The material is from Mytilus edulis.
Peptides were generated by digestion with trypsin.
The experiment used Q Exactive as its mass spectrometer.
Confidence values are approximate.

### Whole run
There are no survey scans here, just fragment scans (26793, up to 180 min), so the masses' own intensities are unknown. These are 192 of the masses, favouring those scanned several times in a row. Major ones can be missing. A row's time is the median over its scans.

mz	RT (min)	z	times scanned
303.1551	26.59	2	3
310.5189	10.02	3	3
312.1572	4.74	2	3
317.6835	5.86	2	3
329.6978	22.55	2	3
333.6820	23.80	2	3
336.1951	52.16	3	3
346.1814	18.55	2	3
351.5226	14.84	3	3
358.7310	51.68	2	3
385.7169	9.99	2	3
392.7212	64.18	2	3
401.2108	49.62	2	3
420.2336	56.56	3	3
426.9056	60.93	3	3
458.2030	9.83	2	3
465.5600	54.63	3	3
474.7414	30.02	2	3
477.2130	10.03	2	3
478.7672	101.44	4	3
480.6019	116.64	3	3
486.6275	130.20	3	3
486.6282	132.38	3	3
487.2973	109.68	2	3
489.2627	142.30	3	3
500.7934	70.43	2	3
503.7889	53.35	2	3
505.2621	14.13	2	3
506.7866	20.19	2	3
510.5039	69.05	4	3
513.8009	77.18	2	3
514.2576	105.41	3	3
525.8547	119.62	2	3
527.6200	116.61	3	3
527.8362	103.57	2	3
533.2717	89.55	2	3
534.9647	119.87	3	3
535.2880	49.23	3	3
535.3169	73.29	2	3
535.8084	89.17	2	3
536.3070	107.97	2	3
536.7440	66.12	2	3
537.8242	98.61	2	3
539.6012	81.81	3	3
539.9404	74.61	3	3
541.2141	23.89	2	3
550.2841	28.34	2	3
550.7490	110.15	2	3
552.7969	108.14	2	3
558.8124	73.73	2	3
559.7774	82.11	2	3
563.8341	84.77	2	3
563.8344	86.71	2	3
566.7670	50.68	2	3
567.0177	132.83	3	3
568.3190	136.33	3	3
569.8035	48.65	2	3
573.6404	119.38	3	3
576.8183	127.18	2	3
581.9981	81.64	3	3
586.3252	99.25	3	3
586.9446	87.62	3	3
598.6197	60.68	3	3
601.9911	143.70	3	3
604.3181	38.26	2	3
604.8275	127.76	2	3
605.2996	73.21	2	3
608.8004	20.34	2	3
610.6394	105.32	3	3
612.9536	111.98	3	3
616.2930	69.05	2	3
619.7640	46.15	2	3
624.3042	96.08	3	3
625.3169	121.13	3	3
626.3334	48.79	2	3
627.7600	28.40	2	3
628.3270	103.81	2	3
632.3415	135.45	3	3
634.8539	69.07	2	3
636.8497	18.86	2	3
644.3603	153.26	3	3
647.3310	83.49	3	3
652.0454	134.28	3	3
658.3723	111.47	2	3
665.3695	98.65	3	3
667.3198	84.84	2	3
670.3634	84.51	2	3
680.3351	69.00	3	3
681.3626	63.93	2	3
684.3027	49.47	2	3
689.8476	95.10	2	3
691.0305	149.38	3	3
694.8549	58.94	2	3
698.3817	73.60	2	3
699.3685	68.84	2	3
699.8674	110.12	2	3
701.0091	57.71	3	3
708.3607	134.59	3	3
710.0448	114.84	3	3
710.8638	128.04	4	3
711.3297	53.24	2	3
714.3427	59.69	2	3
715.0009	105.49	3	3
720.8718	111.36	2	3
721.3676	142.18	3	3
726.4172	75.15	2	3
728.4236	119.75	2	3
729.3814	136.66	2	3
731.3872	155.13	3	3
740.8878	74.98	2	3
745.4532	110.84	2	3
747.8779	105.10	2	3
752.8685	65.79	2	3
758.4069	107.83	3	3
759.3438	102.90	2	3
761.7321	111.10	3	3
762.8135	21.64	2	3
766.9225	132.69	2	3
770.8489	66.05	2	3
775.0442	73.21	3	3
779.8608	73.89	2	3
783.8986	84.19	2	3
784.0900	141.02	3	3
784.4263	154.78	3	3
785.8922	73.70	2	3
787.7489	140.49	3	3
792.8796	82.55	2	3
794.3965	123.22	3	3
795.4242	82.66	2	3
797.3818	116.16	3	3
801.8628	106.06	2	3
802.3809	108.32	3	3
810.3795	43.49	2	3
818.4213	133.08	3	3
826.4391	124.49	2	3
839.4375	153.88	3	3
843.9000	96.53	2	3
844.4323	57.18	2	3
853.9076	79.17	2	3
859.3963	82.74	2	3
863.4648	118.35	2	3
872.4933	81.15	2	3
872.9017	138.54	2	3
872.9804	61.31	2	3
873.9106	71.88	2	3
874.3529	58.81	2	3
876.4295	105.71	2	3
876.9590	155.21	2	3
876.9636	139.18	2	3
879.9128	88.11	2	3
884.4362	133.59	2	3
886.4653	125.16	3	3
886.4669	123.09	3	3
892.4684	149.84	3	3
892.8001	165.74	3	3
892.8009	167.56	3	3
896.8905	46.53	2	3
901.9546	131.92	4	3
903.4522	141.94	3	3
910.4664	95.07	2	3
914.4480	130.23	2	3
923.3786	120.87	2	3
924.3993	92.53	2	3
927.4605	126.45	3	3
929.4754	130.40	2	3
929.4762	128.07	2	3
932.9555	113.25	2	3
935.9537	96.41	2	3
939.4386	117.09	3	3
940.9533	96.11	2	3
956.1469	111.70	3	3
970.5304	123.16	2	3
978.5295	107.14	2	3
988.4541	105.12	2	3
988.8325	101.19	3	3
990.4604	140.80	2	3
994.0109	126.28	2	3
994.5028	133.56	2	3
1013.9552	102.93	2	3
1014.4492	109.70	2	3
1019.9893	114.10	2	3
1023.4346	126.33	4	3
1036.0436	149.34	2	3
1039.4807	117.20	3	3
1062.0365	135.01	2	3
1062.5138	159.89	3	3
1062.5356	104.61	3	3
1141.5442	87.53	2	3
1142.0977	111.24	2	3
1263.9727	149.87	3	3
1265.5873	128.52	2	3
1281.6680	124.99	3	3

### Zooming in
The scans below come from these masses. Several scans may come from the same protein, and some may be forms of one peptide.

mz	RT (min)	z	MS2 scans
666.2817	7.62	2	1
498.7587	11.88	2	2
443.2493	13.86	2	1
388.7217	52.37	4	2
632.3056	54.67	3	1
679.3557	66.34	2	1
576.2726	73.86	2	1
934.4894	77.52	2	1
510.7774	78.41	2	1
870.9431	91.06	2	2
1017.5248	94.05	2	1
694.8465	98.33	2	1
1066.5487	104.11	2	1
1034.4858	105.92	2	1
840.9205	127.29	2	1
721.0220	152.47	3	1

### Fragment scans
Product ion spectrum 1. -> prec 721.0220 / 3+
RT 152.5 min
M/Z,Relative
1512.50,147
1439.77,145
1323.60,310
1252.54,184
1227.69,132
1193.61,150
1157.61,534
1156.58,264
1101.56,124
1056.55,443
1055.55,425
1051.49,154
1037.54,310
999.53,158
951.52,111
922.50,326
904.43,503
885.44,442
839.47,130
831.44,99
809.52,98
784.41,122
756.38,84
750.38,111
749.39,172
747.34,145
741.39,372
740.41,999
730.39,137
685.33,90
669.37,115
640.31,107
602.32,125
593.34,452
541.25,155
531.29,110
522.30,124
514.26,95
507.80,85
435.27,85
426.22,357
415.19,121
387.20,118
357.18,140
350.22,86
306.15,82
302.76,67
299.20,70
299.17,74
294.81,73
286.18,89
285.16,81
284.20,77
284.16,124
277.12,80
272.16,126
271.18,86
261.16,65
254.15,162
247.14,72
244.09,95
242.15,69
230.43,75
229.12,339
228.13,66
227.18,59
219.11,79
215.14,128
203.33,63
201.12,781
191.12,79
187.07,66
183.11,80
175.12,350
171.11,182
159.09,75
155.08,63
What each peak is:
175.12 → y1
435.27 → y3
522.30 → y4
593.34 → y5
740.41 → y6
839.47 → y7
1101.56 → y9
229.12 → b2
357.18 → b3
271.18 → y2-NH3
1037.54 → y9-CH4SO
201.12 → a2
285.16 → int QGV
306.15 → int FAS
Best candidate: DLQFGVDQGVDM[Oxidation]VFASFIR isolated at M+1
Match confidence: 99%
Not ruled out: none close
Protein: Pyruvate kinase (MEDL_53070, A0A8S3U4G4)

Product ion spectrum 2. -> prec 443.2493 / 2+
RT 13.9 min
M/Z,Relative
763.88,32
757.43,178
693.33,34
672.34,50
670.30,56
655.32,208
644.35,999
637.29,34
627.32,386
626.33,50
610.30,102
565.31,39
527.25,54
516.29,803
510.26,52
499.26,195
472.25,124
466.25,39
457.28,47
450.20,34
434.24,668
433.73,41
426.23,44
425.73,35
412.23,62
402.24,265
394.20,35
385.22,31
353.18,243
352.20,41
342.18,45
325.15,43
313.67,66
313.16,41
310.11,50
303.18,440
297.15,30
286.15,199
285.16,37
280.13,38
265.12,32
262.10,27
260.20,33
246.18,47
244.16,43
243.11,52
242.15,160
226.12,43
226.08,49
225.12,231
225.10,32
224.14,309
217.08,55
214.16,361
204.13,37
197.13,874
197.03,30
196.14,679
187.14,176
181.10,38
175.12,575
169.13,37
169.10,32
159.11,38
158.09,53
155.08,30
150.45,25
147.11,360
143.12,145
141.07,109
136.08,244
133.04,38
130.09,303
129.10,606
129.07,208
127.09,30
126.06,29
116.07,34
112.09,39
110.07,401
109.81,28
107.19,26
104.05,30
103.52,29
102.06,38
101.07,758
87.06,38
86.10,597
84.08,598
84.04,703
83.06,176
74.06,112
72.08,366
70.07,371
What each peak is:
175.12 → y1
303.18 → y2
402.24 → y3
516.29 → y4
644.35 → y5
757.43 → y6
242.15 → b2
158.09 → y1-NH3
286.15 → y2-NH3
385.22 → y3-NH3
499.26 → y4-NH3
627.32 → y5-NH3
224.14 → b2-H2O
225.12 → b2-NH3
352.20 → b3-H2O
353.18 → b3-NH3
466.25 → b4-H2O
565.31 → b5-H2O
101.07 → a1
214.16 → a2
434.24 → precursor-H2O^2+
243.11 → int QN
342.18 → int QNV
72.08 → imm V
84.04 → imm Q-NH3
86.10 → imm L/I
87.06 → imm N
112.09 → imm R-NH3
Best candidate: QLQNVQR
Match confidence: 99%
Not ruled out: none close
Protein: Innexin (inx, A0A8S3PV02)

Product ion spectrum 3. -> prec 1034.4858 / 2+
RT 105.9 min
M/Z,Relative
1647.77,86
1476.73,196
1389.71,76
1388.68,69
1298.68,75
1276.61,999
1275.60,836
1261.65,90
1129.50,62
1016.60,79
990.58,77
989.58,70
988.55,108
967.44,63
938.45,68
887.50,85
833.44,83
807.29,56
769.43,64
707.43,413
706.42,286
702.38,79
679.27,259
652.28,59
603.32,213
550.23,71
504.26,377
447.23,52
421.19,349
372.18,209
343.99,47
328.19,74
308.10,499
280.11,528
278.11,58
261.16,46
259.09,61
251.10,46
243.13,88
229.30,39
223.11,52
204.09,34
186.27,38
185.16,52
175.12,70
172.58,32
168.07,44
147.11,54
What each peak is:
147.11 → y1
447.23 → y3
504.26 → y4
603.32 → y5
702.38 → y6
833.44 → y7
1275.60 → y11
1388.68 → y12
308.10 → b2
421.19 → b3
550.23 → b4
679.27 → b5
280.11 → a2
243.13 → int IE
259.09 → int EE
261.16 → int FI
372.18 → int IEE
1276.61 → y11 M+1
Best candidate: C[Carbamidomethyl]FIEEIPDETMVVGHYK isolated at M+1
Match confidence: 99%
Not ruled out: none close
Protein: TMED4_9_11 (MEDL_44841, A0A8S3TF10)

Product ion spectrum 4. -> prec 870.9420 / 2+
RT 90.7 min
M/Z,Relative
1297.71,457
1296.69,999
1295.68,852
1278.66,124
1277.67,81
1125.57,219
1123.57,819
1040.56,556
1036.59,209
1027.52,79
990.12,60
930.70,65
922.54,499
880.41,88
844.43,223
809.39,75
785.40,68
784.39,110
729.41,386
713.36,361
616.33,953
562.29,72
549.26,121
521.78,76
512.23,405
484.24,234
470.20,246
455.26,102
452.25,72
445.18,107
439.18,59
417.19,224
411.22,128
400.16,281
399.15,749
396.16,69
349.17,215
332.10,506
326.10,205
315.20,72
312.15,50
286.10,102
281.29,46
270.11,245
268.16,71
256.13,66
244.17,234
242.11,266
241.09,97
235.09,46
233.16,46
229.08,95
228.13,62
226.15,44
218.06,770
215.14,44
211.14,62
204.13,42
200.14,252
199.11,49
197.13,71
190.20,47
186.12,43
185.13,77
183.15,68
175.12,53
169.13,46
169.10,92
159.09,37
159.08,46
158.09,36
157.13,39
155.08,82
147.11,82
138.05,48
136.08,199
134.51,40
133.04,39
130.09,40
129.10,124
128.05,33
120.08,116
What each peak is:
147.11 → y1
349.17 → y3
616.33 → y6
729.41 → y7
844.43 → y8
1040.56 → y10
1295.68 → y13
218.06 → b2
332.10 → b3
445.18 → b4
129.10 → y1-H2O
130.09 → y1-NH3
562.29 → y11-H2O^2+
1277.67 → y13-H2O
1278.66 → y13-NH3
417.19 → a4
256.13 → int PGT
268.16 → int LPG
312.15 → int PVD
452.25 → int PGTPV
133.04 → imm C(cam)
1296.69 → y13 M+1
Best candidate: GC[Carbamidomethyl]NLPGTPVDLPAVSDK isolated at M+1
Match confidence: 99%
Not ruled out: none close
Protein: Pyruvate kinase (MEDL_53070, A0A8S3U4G4)

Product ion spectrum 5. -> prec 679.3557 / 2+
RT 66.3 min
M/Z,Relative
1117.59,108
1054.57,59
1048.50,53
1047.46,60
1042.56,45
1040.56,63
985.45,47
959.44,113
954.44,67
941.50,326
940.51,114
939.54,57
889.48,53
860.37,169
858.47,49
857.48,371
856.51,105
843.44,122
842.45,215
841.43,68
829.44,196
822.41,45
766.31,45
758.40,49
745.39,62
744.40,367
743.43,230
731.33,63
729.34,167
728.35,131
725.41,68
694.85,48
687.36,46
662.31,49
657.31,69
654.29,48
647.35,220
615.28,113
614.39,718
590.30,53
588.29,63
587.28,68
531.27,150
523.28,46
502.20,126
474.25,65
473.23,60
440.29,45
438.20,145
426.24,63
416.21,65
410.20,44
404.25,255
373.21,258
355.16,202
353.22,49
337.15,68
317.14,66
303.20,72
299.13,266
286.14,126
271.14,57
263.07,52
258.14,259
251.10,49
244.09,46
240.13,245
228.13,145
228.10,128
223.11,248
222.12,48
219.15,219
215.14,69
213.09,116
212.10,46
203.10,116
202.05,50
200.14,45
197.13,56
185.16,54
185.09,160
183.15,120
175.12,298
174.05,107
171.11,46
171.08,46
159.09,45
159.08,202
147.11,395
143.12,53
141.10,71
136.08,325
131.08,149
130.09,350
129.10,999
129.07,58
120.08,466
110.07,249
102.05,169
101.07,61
What each peak is:
147.11 → y1
303.20 → y3
404.25 → y4
614.39 → y6
743.43 → y7
856.51 → y8
240.13 → b2
355.16 → b3
502.20 → b4
615.28 → b5
129.10 → y1-H2O
130.09 → y1-NH3
222.12 → b2-H2O
223.11 → b2-NH3
337.15 → b3-H2O
438.20 → b4-CH4SO
647.35 → precursor-CH4SO^2+
258.14 → int TGV
101.07 → imm Q
102.05 → imm E
Best candidate: [Gln->pyro-Glu]-QKDM[Oxidation]LEPITGVK
Match confidence: 99%
Not ruled out: none close
Protein: Pyruvate kinase (MEDL_53070, A0A8S3U4G4)

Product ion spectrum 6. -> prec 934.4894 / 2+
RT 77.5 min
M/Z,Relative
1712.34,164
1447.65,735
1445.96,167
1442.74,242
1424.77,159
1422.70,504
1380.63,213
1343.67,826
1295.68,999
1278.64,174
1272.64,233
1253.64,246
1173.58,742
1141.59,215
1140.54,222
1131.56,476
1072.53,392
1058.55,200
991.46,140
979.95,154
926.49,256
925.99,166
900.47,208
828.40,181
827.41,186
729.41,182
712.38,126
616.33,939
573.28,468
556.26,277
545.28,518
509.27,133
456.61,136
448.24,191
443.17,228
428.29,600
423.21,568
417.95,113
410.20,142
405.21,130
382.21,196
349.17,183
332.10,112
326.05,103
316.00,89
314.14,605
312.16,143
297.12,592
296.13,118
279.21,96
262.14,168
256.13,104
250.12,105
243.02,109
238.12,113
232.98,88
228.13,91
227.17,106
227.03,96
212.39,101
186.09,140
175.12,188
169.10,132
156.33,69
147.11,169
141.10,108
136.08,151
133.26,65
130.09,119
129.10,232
What each peak is:
147.11 → y1
262.14 → y2
349.17 → y3
448.24 → y4
616.33 → y6
729.41 → y7
1295.68 → y13
573.28 → b5
828.40 → b8
129.10 → y1-H2O
130.09 → y1-NH3
712.38 → y7-NH3
827.41 → y8-NH3
926.49 → y9-NH3
169.10 → b2-NH3
443.17 → b4-NH3
556.26 → b5-NH3
545.28 → a5
238.12 → int PGT-H2O
256.13 → int PGT
312.16 → int PVD
332.10 → int GC[Carbamidomethyl]N
382.21 → int NLPG
Best candidate: KGC[Carbamidomethyl]NLPGTPVDLPAVSDK
Match confidence: 90%
Not ruled out: none close
Protein: Pyruvate kinase (MEDL_53070, A0A8S3U4G4)

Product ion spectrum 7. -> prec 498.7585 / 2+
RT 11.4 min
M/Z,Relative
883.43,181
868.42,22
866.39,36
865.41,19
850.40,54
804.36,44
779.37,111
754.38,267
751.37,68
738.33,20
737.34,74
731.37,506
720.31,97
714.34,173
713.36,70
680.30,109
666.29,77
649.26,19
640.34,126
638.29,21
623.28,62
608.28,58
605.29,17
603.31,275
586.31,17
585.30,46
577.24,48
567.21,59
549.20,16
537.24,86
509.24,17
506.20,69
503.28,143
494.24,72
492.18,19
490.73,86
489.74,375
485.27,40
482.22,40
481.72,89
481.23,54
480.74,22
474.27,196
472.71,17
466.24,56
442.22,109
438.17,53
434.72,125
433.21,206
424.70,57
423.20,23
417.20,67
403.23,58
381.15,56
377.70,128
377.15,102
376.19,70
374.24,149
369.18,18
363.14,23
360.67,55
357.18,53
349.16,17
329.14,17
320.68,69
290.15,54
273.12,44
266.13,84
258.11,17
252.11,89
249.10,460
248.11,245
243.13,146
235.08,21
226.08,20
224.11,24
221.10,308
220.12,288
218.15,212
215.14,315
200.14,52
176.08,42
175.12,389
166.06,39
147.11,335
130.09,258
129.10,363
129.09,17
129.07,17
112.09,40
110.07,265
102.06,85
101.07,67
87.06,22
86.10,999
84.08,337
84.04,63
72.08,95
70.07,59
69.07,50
What each peak is:
147.11 → y1
218.15 → y2
374.24 → y4
503.28 → y5
640.34 → y6
320.68 → y6^2+
754.38 → y7
377.70 → y7^2+
883.43 → y8
442.22 → y8^2+
243.13 → b2
357.18 → b3
494.24 → b4
623.28 → b5
680.30 → b6
779.37 → b7
129.10 → y1-H2O
130.09 → y1-NH3
200.14 → y2-H2O
485.27 → y5-H2O
369.18 → y7-NH3^2+
865.41 → y8-H2O
866.39 → y8-NH3
433.21 → y8-H2O^2+
215.14 → a2
466.24 → a4
751.37 → a7
224.11 → int NH-CO
252.11 → int NH
363.14 → int ENH-H2O
381.15 → int ENH
423.20 → int HEGV
438.17 → int NHEG
72.08 → imm V
84.04 → imm E-H2O
84.08 → imm K-NH3
86.10 → imm L/I
87.06 → imm N
102.06 → imm E
110.07 → imm H
Best candidate: IENHEGVAK
Match confidence: 99%
Not ruled out: none close
Protein: Pyruvate kinase (MEDL_53070, A0A8S3U4G4)

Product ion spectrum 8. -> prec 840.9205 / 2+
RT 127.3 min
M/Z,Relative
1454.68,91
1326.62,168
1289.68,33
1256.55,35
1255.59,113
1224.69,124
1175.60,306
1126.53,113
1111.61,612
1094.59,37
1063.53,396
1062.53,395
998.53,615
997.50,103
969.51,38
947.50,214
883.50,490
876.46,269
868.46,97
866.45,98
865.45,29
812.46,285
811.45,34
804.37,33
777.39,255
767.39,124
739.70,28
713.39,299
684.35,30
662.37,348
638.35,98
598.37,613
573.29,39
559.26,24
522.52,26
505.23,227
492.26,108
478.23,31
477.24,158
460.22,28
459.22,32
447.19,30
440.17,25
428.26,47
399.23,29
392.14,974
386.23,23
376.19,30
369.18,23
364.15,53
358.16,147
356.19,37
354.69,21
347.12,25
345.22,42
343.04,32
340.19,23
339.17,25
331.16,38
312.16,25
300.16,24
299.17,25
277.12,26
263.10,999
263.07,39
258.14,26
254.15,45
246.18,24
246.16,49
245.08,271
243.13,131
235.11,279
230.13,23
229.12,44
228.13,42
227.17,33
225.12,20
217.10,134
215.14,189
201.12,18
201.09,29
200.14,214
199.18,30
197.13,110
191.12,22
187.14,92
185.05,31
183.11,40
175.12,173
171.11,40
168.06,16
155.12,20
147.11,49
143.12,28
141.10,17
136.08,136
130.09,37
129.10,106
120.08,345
What each peak is:
175.12 → y1
246.16 → y2
345.22 → y3
492.26 → y4
662.37 → y6
777.39 → y7
876.46 → y8
947.50 → y9
1062.53 → y10
1175.60 → y11
263.10 → b2
392.14 → b3
505.23 → b4
804.37 → b7
428.26 → y4-CH4SO
598.37 → y6-CH4SO
713.39 → y7-CH4SO
812.46 → y8-CH4SO
883.50 → y9-CH4SO
998.53 → y10-CH4SO
1111.61 → y11-CH4SO
1224.69 → y12-CH4SO
235.11 → a2
364.15 → a3
477.24 → a4
300.16 → int LDA
358.16 → int DEI
399.23 → int LDAV
120.08 → imm F
1063.53 → y10 M+1
Best candidate: FDEILDAVDGIM[Oxidation]VAR isolated at M+1
Match confidence: 99%
Not ruled out: none close
Protein: Pyruvate kinase (MEDL_53070, A0A8S3U4G4)

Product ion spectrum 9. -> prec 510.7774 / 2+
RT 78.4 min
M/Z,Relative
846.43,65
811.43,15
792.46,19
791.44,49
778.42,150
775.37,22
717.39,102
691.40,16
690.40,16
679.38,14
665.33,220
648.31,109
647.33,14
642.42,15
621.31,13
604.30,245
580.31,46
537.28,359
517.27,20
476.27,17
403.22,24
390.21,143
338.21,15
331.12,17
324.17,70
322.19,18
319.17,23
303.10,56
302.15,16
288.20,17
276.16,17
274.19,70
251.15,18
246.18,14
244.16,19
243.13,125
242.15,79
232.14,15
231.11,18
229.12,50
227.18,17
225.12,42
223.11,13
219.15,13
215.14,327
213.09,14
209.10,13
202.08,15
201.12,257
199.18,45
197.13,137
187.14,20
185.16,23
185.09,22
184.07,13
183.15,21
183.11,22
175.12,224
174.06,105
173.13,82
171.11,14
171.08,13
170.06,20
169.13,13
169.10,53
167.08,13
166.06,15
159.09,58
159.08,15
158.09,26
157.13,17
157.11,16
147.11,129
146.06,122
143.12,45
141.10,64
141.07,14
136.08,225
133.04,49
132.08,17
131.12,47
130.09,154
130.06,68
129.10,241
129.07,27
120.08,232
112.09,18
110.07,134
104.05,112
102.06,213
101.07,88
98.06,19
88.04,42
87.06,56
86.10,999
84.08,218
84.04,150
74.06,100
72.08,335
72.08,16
What each peak is:
175.12 → y1
232.14 → y2
319.17 → y3
390.21 → y4
537.28 → y5
665.33 → y6
778.42 → y7
243.13 → b2
846.43 → b8
157.11 → y1-H2O
158.09 → y1-NH3
302.15 → y3-NH3
647.33 → y6-H2O
648.31 → y6-NH3
324.17 → y6-H2O^2+
225.12 → b2-H2O
338.21 → b3-H2O
102.06 → a1
215.14 → a2
141.07 → int AS-H2O
159.08 → int AS
199.18 → int LL-CO
227.18 → int LL
242.15 → int LQ
84.04 → imm E-H2O
86.10 → imm L/I
101.07 → imm Q
112.09 → imm R-NH3
120.08 → imm F
Best candidate: ELLQFASGR
Match confidence: 99%
Not ruled out: none close
Protein: AIG1-type G domain-containing protein (MEDL_2078, A0A8S3PV34)

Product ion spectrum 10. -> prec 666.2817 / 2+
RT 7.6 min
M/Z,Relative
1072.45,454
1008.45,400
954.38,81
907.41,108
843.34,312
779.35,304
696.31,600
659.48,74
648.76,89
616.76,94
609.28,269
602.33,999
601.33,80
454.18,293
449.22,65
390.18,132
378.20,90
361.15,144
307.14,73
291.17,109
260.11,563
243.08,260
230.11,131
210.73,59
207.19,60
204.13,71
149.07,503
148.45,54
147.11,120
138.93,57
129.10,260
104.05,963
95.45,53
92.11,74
What each peak is:
147.11 → y1
204.13 → y2
291.17 → y3
378.20 → y4
609.28 → y7
696.31 → y8
843.34 → y9
1072.45 → y11
260.11 → b2
361.15 → b3
129.10 → y1-H2O
779.35 → y9-CH4SO
907.41 → y10-CH4SO
243.08 → b2-NH3
230.11 → int QT
104.05 → imm M
Best candidate: MQTQM[Oxidation]SGSSSSGK
Match confidence: 99%
Not ruled out: none close
Protein: Pyruvate kinase (MEDL_53070, A0A8S3U4G4)

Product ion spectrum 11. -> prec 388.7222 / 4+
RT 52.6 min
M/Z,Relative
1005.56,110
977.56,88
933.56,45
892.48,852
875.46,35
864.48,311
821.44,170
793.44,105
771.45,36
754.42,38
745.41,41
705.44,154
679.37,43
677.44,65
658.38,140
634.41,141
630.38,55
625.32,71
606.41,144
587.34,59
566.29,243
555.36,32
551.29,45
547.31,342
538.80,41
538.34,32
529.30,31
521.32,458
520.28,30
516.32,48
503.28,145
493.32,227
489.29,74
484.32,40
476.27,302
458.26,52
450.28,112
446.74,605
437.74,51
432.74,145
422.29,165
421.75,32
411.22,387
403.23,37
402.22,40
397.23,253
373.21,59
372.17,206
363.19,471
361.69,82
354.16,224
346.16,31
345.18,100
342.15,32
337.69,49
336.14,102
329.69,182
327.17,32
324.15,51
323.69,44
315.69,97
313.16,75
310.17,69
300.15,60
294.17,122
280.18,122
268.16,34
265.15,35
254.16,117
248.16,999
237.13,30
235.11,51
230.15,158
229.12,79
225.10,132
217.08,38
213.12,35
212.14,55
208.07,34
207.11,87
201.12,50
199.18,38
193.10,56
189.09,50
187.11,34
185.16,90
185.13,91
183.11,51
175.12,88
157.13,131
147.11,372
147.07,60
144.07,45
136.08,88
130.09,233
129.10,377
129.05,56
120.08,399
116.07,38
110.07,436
What each peak is:
147.11 → y1
248.16 → y2
363.19 → y3
476.27 → y4
547.31 → y5
235.11 → b2
372.17 → b3
625.32 → b5
313.16 → b5^2+
361.69 → b6^2+
821.44 → b7
411.22 → b7^2+
892.48 → b8
446.74 → b8^2+
1005.56 → b9
503.28 → b9^2+
538.80 → b10^2+
129.10 → y1-H2O
130.09 → y1-NH3
230.15 → y2-H2O
116.07 → y2-NH3^2+
345.18 → y3-H2O
346.16 → y3-NH3
458.26 → y4-H2O
529.30 → y5-H2O
265.15 → y5-H2O^2+
354.16 → b3-H2O
402.22 → b7-H2O^2+
875.46 → b8-NH3
437.74 → b8-H2O^2+
207.11 → a2
793.44 → a7
864.48 → a8
977.56 → a9
157.13 → int AI-CO
185.13 → int AI
189.09 → int DT-CO
201.12 → int LD-CO
217.08 → int DT
225.10 → int SH
229.12 → int LD
254.16 → int PR
268.16 → int PVA
300.15 → int ALD
450.28 → int PRPV
521.32 → int PRPVA
110.07 → imm H
120.08 → imm F
Best candidate: FSHPRPVAIALDTK
Match confidence: 99%
Not ruled out: none close
Protein: Pyruvate kinase (MEDL_53070, A0A8S3U4G4)

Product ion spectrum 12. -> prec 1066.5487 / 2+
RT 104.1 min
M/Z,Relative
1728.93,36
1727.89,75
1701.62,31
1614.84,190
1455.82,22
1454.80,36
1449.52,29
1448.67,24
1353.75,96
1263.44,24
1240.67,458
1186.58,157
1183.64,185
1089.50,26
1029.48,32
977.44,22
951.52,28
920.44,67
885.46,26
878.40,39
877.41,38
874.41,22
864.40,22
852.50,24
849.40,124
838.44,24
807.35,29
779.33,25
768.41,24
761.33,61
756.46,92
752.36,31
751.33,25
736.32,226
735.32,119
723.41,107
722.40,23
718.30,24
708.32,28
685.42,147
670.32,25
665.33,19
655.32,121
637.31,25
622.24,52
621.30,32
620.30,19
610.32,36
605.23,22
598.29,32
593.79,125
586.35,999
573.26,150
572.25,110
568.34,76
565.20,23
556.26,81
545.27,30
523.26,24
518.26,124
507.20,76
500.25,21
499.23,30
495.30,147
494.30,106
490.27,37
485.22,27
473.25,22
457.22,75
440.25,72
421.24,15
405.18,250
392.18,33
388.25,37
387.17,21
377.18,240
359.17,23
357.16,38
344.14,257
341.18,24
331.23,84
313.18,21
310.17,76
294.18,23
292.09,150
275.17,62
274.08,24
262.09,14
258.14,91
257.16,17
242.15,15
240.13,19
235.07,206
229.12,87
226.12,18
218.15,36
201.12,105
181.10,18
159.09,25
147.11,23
What each peak is:
147.11 → y1
275.17 → y2
388.25 → y3
586.35 → y5
685.42 → y6
756.46 → y7
1183.64 → y11
1240.67 → y12
1353.75 → y13
1454.80 → y14
1614.84 → y15
1727.89 → y16
235.07 → b2
292.09 → b3
405.18 → b4
518.26 → b5
779.33 → b7
257.16 → y2-H2O
258.14 → y2-NH3
568.34 → y5-H2O
274.08 → b3-H2O
341.18 → b4-CH4SO
387.17 → b4-H2O
500.25 → b5-H2O
761.33 → b7-H2O
874.41 → b8-H2O
377.18 → a4
490.27 → a5
226.12 → int GPA
242.15 → int LQ
440.25 → int PTLQ
499.23 → int PAC[Carbamidomethyl]VA
Best candidate: M[Oxidation]SGIIC[Carbamidomethyl]TIGPAC[Carbamidomethyl]VAVPTLQK
Match confidence: 99%
Not ruled out: none close
Protein: Pyruvate kinase (MEDL_53070, A0A8S3U4G4)

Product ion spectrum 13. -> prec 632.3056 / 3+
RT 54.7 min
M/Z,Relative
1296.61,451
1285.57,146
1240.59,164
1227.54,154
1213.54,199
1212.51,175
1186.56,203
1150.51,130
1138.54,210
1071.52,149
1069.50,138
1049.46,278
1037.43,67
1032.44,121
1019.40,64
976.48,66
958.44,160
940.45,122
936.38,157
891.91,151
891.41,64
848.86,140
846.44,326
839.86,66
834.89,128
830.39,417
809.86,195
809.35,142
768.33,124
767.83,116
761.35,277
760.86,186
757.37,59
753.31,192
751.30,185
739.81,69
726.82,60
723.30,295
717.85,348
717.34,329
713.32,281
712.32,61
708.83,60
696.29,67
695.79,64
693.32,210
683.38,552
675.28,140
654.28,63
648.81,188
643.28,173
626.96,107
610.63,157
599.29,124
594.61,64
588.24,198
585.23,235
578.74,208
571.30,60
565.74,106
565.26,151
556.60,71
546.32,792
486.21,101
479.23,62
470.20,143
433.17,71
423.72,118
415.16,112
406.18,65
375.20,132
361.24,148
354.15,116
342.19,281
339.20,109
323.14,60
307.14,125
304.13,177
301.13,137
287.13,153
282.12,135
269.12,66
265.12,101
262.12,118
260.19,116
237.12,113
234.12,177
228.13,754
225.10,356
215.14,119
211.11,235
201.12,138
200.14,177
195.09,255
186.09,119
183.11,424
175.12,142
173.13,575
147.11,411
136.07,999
What each peak is:
147.11 → y1
260.19 → y2
361.24 → y3
546.32 → y5
683.38 → y6
342.19 → y6^2+
846.44 → y7
423.72 → y7^2+
1138.54 → y9
1296.61 → y11
648.81 → y11^2+
717.34 → y12^2+
760.86 → y13^2+
556.60 → y14^3+
891.41 → y15^2+
228.13 → b2
375.20 → b3
599.29 → b5
757.37 → b7
1049.46 → b9
1212.51 → b10
767.83 → b13^2+
958.44 → y8-NH3
479.23 → y8-H2O^2+
708.83 → y12-NH3^2+
211.11 → b2-NH3
1032.44 → b9-NH3
809.35 → b14-H2O^2+
200.14 → a2
571.30 → a5
186.09 → int GQ
195.09 → int HG
215.14 → int TI
225.10 → int SH
234.12 → int NF-CO
237.12 → int TY-CO
262.12 → int NF
265.12 → int TY
269.12 → int GQT-H2O
282.12 → int SHG
287.13 → int GQT
301.13 → int YH
323.14 → int HGQ
486.21 → int NFSH
136.07 → imm Y
717.85 → y12^2+ M+1
761.35 → y13^2+ M+1
768.33 → b13^2+ M+1
Best candidate: LNFSHGTYEYHGQTIK
Match confidence: 99%
Not ruled out: none close
Protein: Pyruvate kinase (MEDL_53070, A0A8S3U4G4)

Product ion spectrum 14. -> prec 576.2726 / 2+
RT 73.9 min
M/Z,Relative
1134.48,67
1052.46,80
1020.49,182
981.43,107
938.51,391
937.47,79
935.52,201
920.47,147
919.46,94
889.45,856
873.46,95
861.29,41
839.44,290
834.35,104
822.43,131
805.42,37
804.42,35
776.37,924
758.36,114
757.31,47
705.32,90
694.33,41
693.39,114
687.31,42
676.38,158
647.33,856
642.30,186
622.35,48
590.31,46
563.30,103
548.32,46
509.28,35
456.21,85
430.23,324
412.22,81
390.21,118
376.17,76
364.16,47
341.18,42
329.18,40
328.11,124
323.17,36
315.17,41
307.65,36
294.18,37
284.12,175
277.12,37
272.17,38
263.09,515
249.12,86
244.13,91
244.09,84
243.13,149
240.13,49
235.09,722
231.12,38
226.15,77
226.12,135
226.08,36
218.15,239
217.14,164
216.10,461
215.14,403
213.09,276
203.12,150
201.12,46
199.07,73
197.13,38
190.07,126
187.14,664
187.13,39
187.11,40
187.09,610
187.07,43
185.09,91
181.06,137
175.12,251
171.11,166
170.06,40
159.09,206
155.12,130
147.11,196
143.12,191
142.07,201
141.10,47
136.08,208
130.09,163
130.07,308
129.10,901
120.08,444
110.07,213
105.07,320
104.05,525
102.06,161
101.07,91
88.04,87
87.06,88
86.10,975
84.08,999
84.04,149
What each peak is:
175.12 → y1
590.31 → y5
647.33 → y6
776.37 → y7
889.45 → y8
1020.49 → y9
263.09 → b2
376.17 → b3
758.36 → y7-H2O
235.09 → a2
84.04 → imm E-H2O
86.10 → imm L/I
87.06 → imm N
102.06 → imm E
104.05 → imm M
Best candidate: MMIEGMNVAR
Match confidence: 99%
Not ruled out: none close
Protein: Pyruvate kinase (MEDL_53070, A0A8S3U4G4)

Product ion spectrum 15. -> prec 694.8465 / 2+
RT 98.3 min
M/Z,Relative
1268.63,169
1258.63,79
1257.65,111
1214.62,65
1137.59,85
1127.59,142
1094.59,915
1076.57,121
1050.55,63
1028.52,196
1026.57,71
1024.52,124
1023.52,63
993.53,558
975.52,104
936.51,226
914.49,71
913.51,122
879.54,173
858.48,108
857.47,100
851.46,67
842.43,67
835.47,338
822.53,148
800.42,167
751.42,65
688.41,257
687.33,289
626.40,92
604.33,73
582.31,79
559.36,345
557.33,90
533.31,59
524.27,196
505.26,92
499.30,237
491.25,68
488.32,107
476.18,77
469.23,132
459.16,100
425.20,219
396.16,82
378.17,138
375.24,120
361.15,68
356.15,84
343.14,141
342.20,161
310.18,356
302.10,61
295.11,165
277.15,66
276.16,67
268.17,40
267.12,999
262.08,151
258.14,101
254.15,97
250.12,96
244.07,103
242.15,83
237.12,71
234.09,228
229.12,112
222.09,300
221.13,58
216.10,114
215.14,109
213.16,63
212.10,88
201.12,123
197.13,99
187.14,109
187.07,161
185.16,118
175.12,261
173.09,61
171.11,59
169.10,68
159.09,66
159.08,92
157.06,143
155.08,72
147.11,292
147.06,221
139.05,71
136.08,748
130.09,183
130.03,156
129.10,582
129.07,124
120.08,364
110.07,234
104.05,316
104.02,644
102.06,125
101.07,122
What each peak is:
147.11 → y1
310.18 → y2
425.20 → y3
524.27 → y4
687.33 → y5
800.42 → y6
913.51 → y7
1028.52 → y8
1127.59 → y9
1214.62 → y10
262.08 → b2
361.15 → b3
476.18 → b4
129.10 → y1-H2O
130.09 → y1-NH3
244.07 → b2-H2O
343.14 → b3-H2O
147.06 → a1
234.09 → a2
342.20 → int DLL
378.17 → int YVD
491.25 → int LYVD
505.26 → int DLLY
136.08 → imm Y
Best candidate: C[Propionamide]SVDLLYVDYK
Match confidence: 90%
Not ruled out: none close
Protein: Pyruvate kinase (MEDL_53070, A0A8S3U4G4)

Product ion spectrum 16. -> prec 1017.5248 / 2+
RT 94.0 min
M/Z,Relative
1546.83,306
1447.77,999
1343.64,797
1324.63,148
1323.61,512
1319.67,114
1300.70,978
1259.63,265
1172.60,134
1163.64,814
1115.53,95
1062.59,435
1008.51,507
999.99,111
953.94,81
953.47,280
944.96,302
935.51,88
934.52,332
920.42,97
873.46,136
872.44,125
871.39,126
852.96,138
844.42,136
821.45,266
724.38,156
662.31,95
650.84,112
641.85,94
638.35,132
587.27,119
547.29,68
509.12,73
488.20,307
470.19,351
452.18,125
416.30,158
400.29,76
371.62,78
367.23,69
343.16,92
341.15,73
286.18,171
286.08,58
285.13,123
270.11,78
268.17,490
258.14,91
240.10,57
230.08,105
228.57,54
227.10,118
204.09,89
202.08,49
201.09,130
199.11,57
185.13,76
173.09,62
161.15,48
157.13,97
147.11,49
What each peak is:
147.11 → y1
416.30 → y3
821.45 → y6
934.52 → y7
1062.59 → y8
1163.64 → y9
1300.70 → y10
650.84 → y10^2+
1447.77 → y11
724.38 → y11^2+
1546.83 → y12
852.96 → y14^2+
201.09 → b2
488.20 → b5
587.27 → b6
871.39 → b8
641.85 → y10-H2O^2+
470.19 → b5-H2O
1343.64 → b12-NH3
173.09 → a2
1008.51 → precursor-H2O^2+
258.14 → int SAV
285.13 → int FH
Best candidate: EAESAVFHTQLFEELRK
Match confidence: 90%
Not ruled out: none close
Protein: Pyruvate kinase (MEDL_53070, A0A8S3U4G4)

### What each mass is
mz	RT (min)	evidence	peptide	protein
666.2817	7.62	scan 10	MQTQM[Oxidation]SGSSSSGK	Pyruvate kinase (A0A8S3U4G4)
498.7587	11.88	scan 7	IENHEGVAK	Pyruvate kinase (A0A8S3U4G4)
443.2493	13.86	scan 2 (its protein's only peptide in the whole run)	QLQNVQR	inx (rests on one peptide)
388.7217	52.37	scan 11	FSHPRPVAIALDTK	Pyruvate kinase (A0A8S3U4G4)
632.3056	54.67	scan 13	LNFSHGTYEYHGQTIK	Pyruvate kinase (A0A8S3U4G4)
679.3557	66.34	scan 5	[Gln->pyro-Glu]-QKDM[Oxidation]LEPITGVK	Pyruvate kinase (A0A8S3U4G4)
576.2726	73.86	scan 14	MMIEGMNVAR	Pyruvate kinase (A0A8S3U4G4)
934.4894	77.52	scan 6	KGC[Carbamidomethyl]NLPGTPVDLPAVSDK	Pyruvate kinase (A0A8S3U4G4)
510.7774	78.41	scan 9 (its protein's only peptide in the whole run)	ELLQFASGR	AIG1-type G domain-containing protein (A0A8S3PV34) (rests on one peptide)
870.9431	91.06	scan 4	GC[Carbamidomethyl]NLPGTPVDLPAVSDK isolated at M+1	Pyruvate kinase (A0A8S3U4G4)
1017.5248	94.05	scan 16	EAESAVFHTQLFEELRK	Pyruvate kinase (A0A8S3U4G4)
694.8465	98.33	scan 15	C[Propionamide]SVDLLYVDYK	Pyruvate kinase (A0A8S3U4G4)
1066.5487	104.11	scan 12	M[Oxidation]SGIIC[Carbamidomethyl]TIGPAC[Carbamidomethyl]VAVPTLQK	Pyruvate kinase (A0A8S3U4G4)
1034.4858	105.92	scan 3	C[Carbamidomethyl]FIEEIPDETMVVGHYK isolated at M+1	TMED4_9_11 (A0A8S3TF10)
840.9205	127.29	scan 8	FDEILDAVDGIM[Oxidation]VAR isolated at M+1	Pyruvate kinase (A0A8S3U4G4)
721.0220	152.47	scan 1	DLQFGVDQGVDM[Oxidation]VFASFIR isolated at M+1	Pyruvate kinase (A0A8S3U4G4)

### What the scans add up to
- Scans 1, 4, 5, 6, 7, 8, 10, 11, 12, 13, 14, 15 and 16: 13 peptides of Pyruvate kinase (MEDL_53070, A0A8S3U4G4). These scans cover residues 104-116, 170-215, 224-237, 274-284, 329-346, 350-368, 393-416, 455-471 and 606-617 of its 651 residues.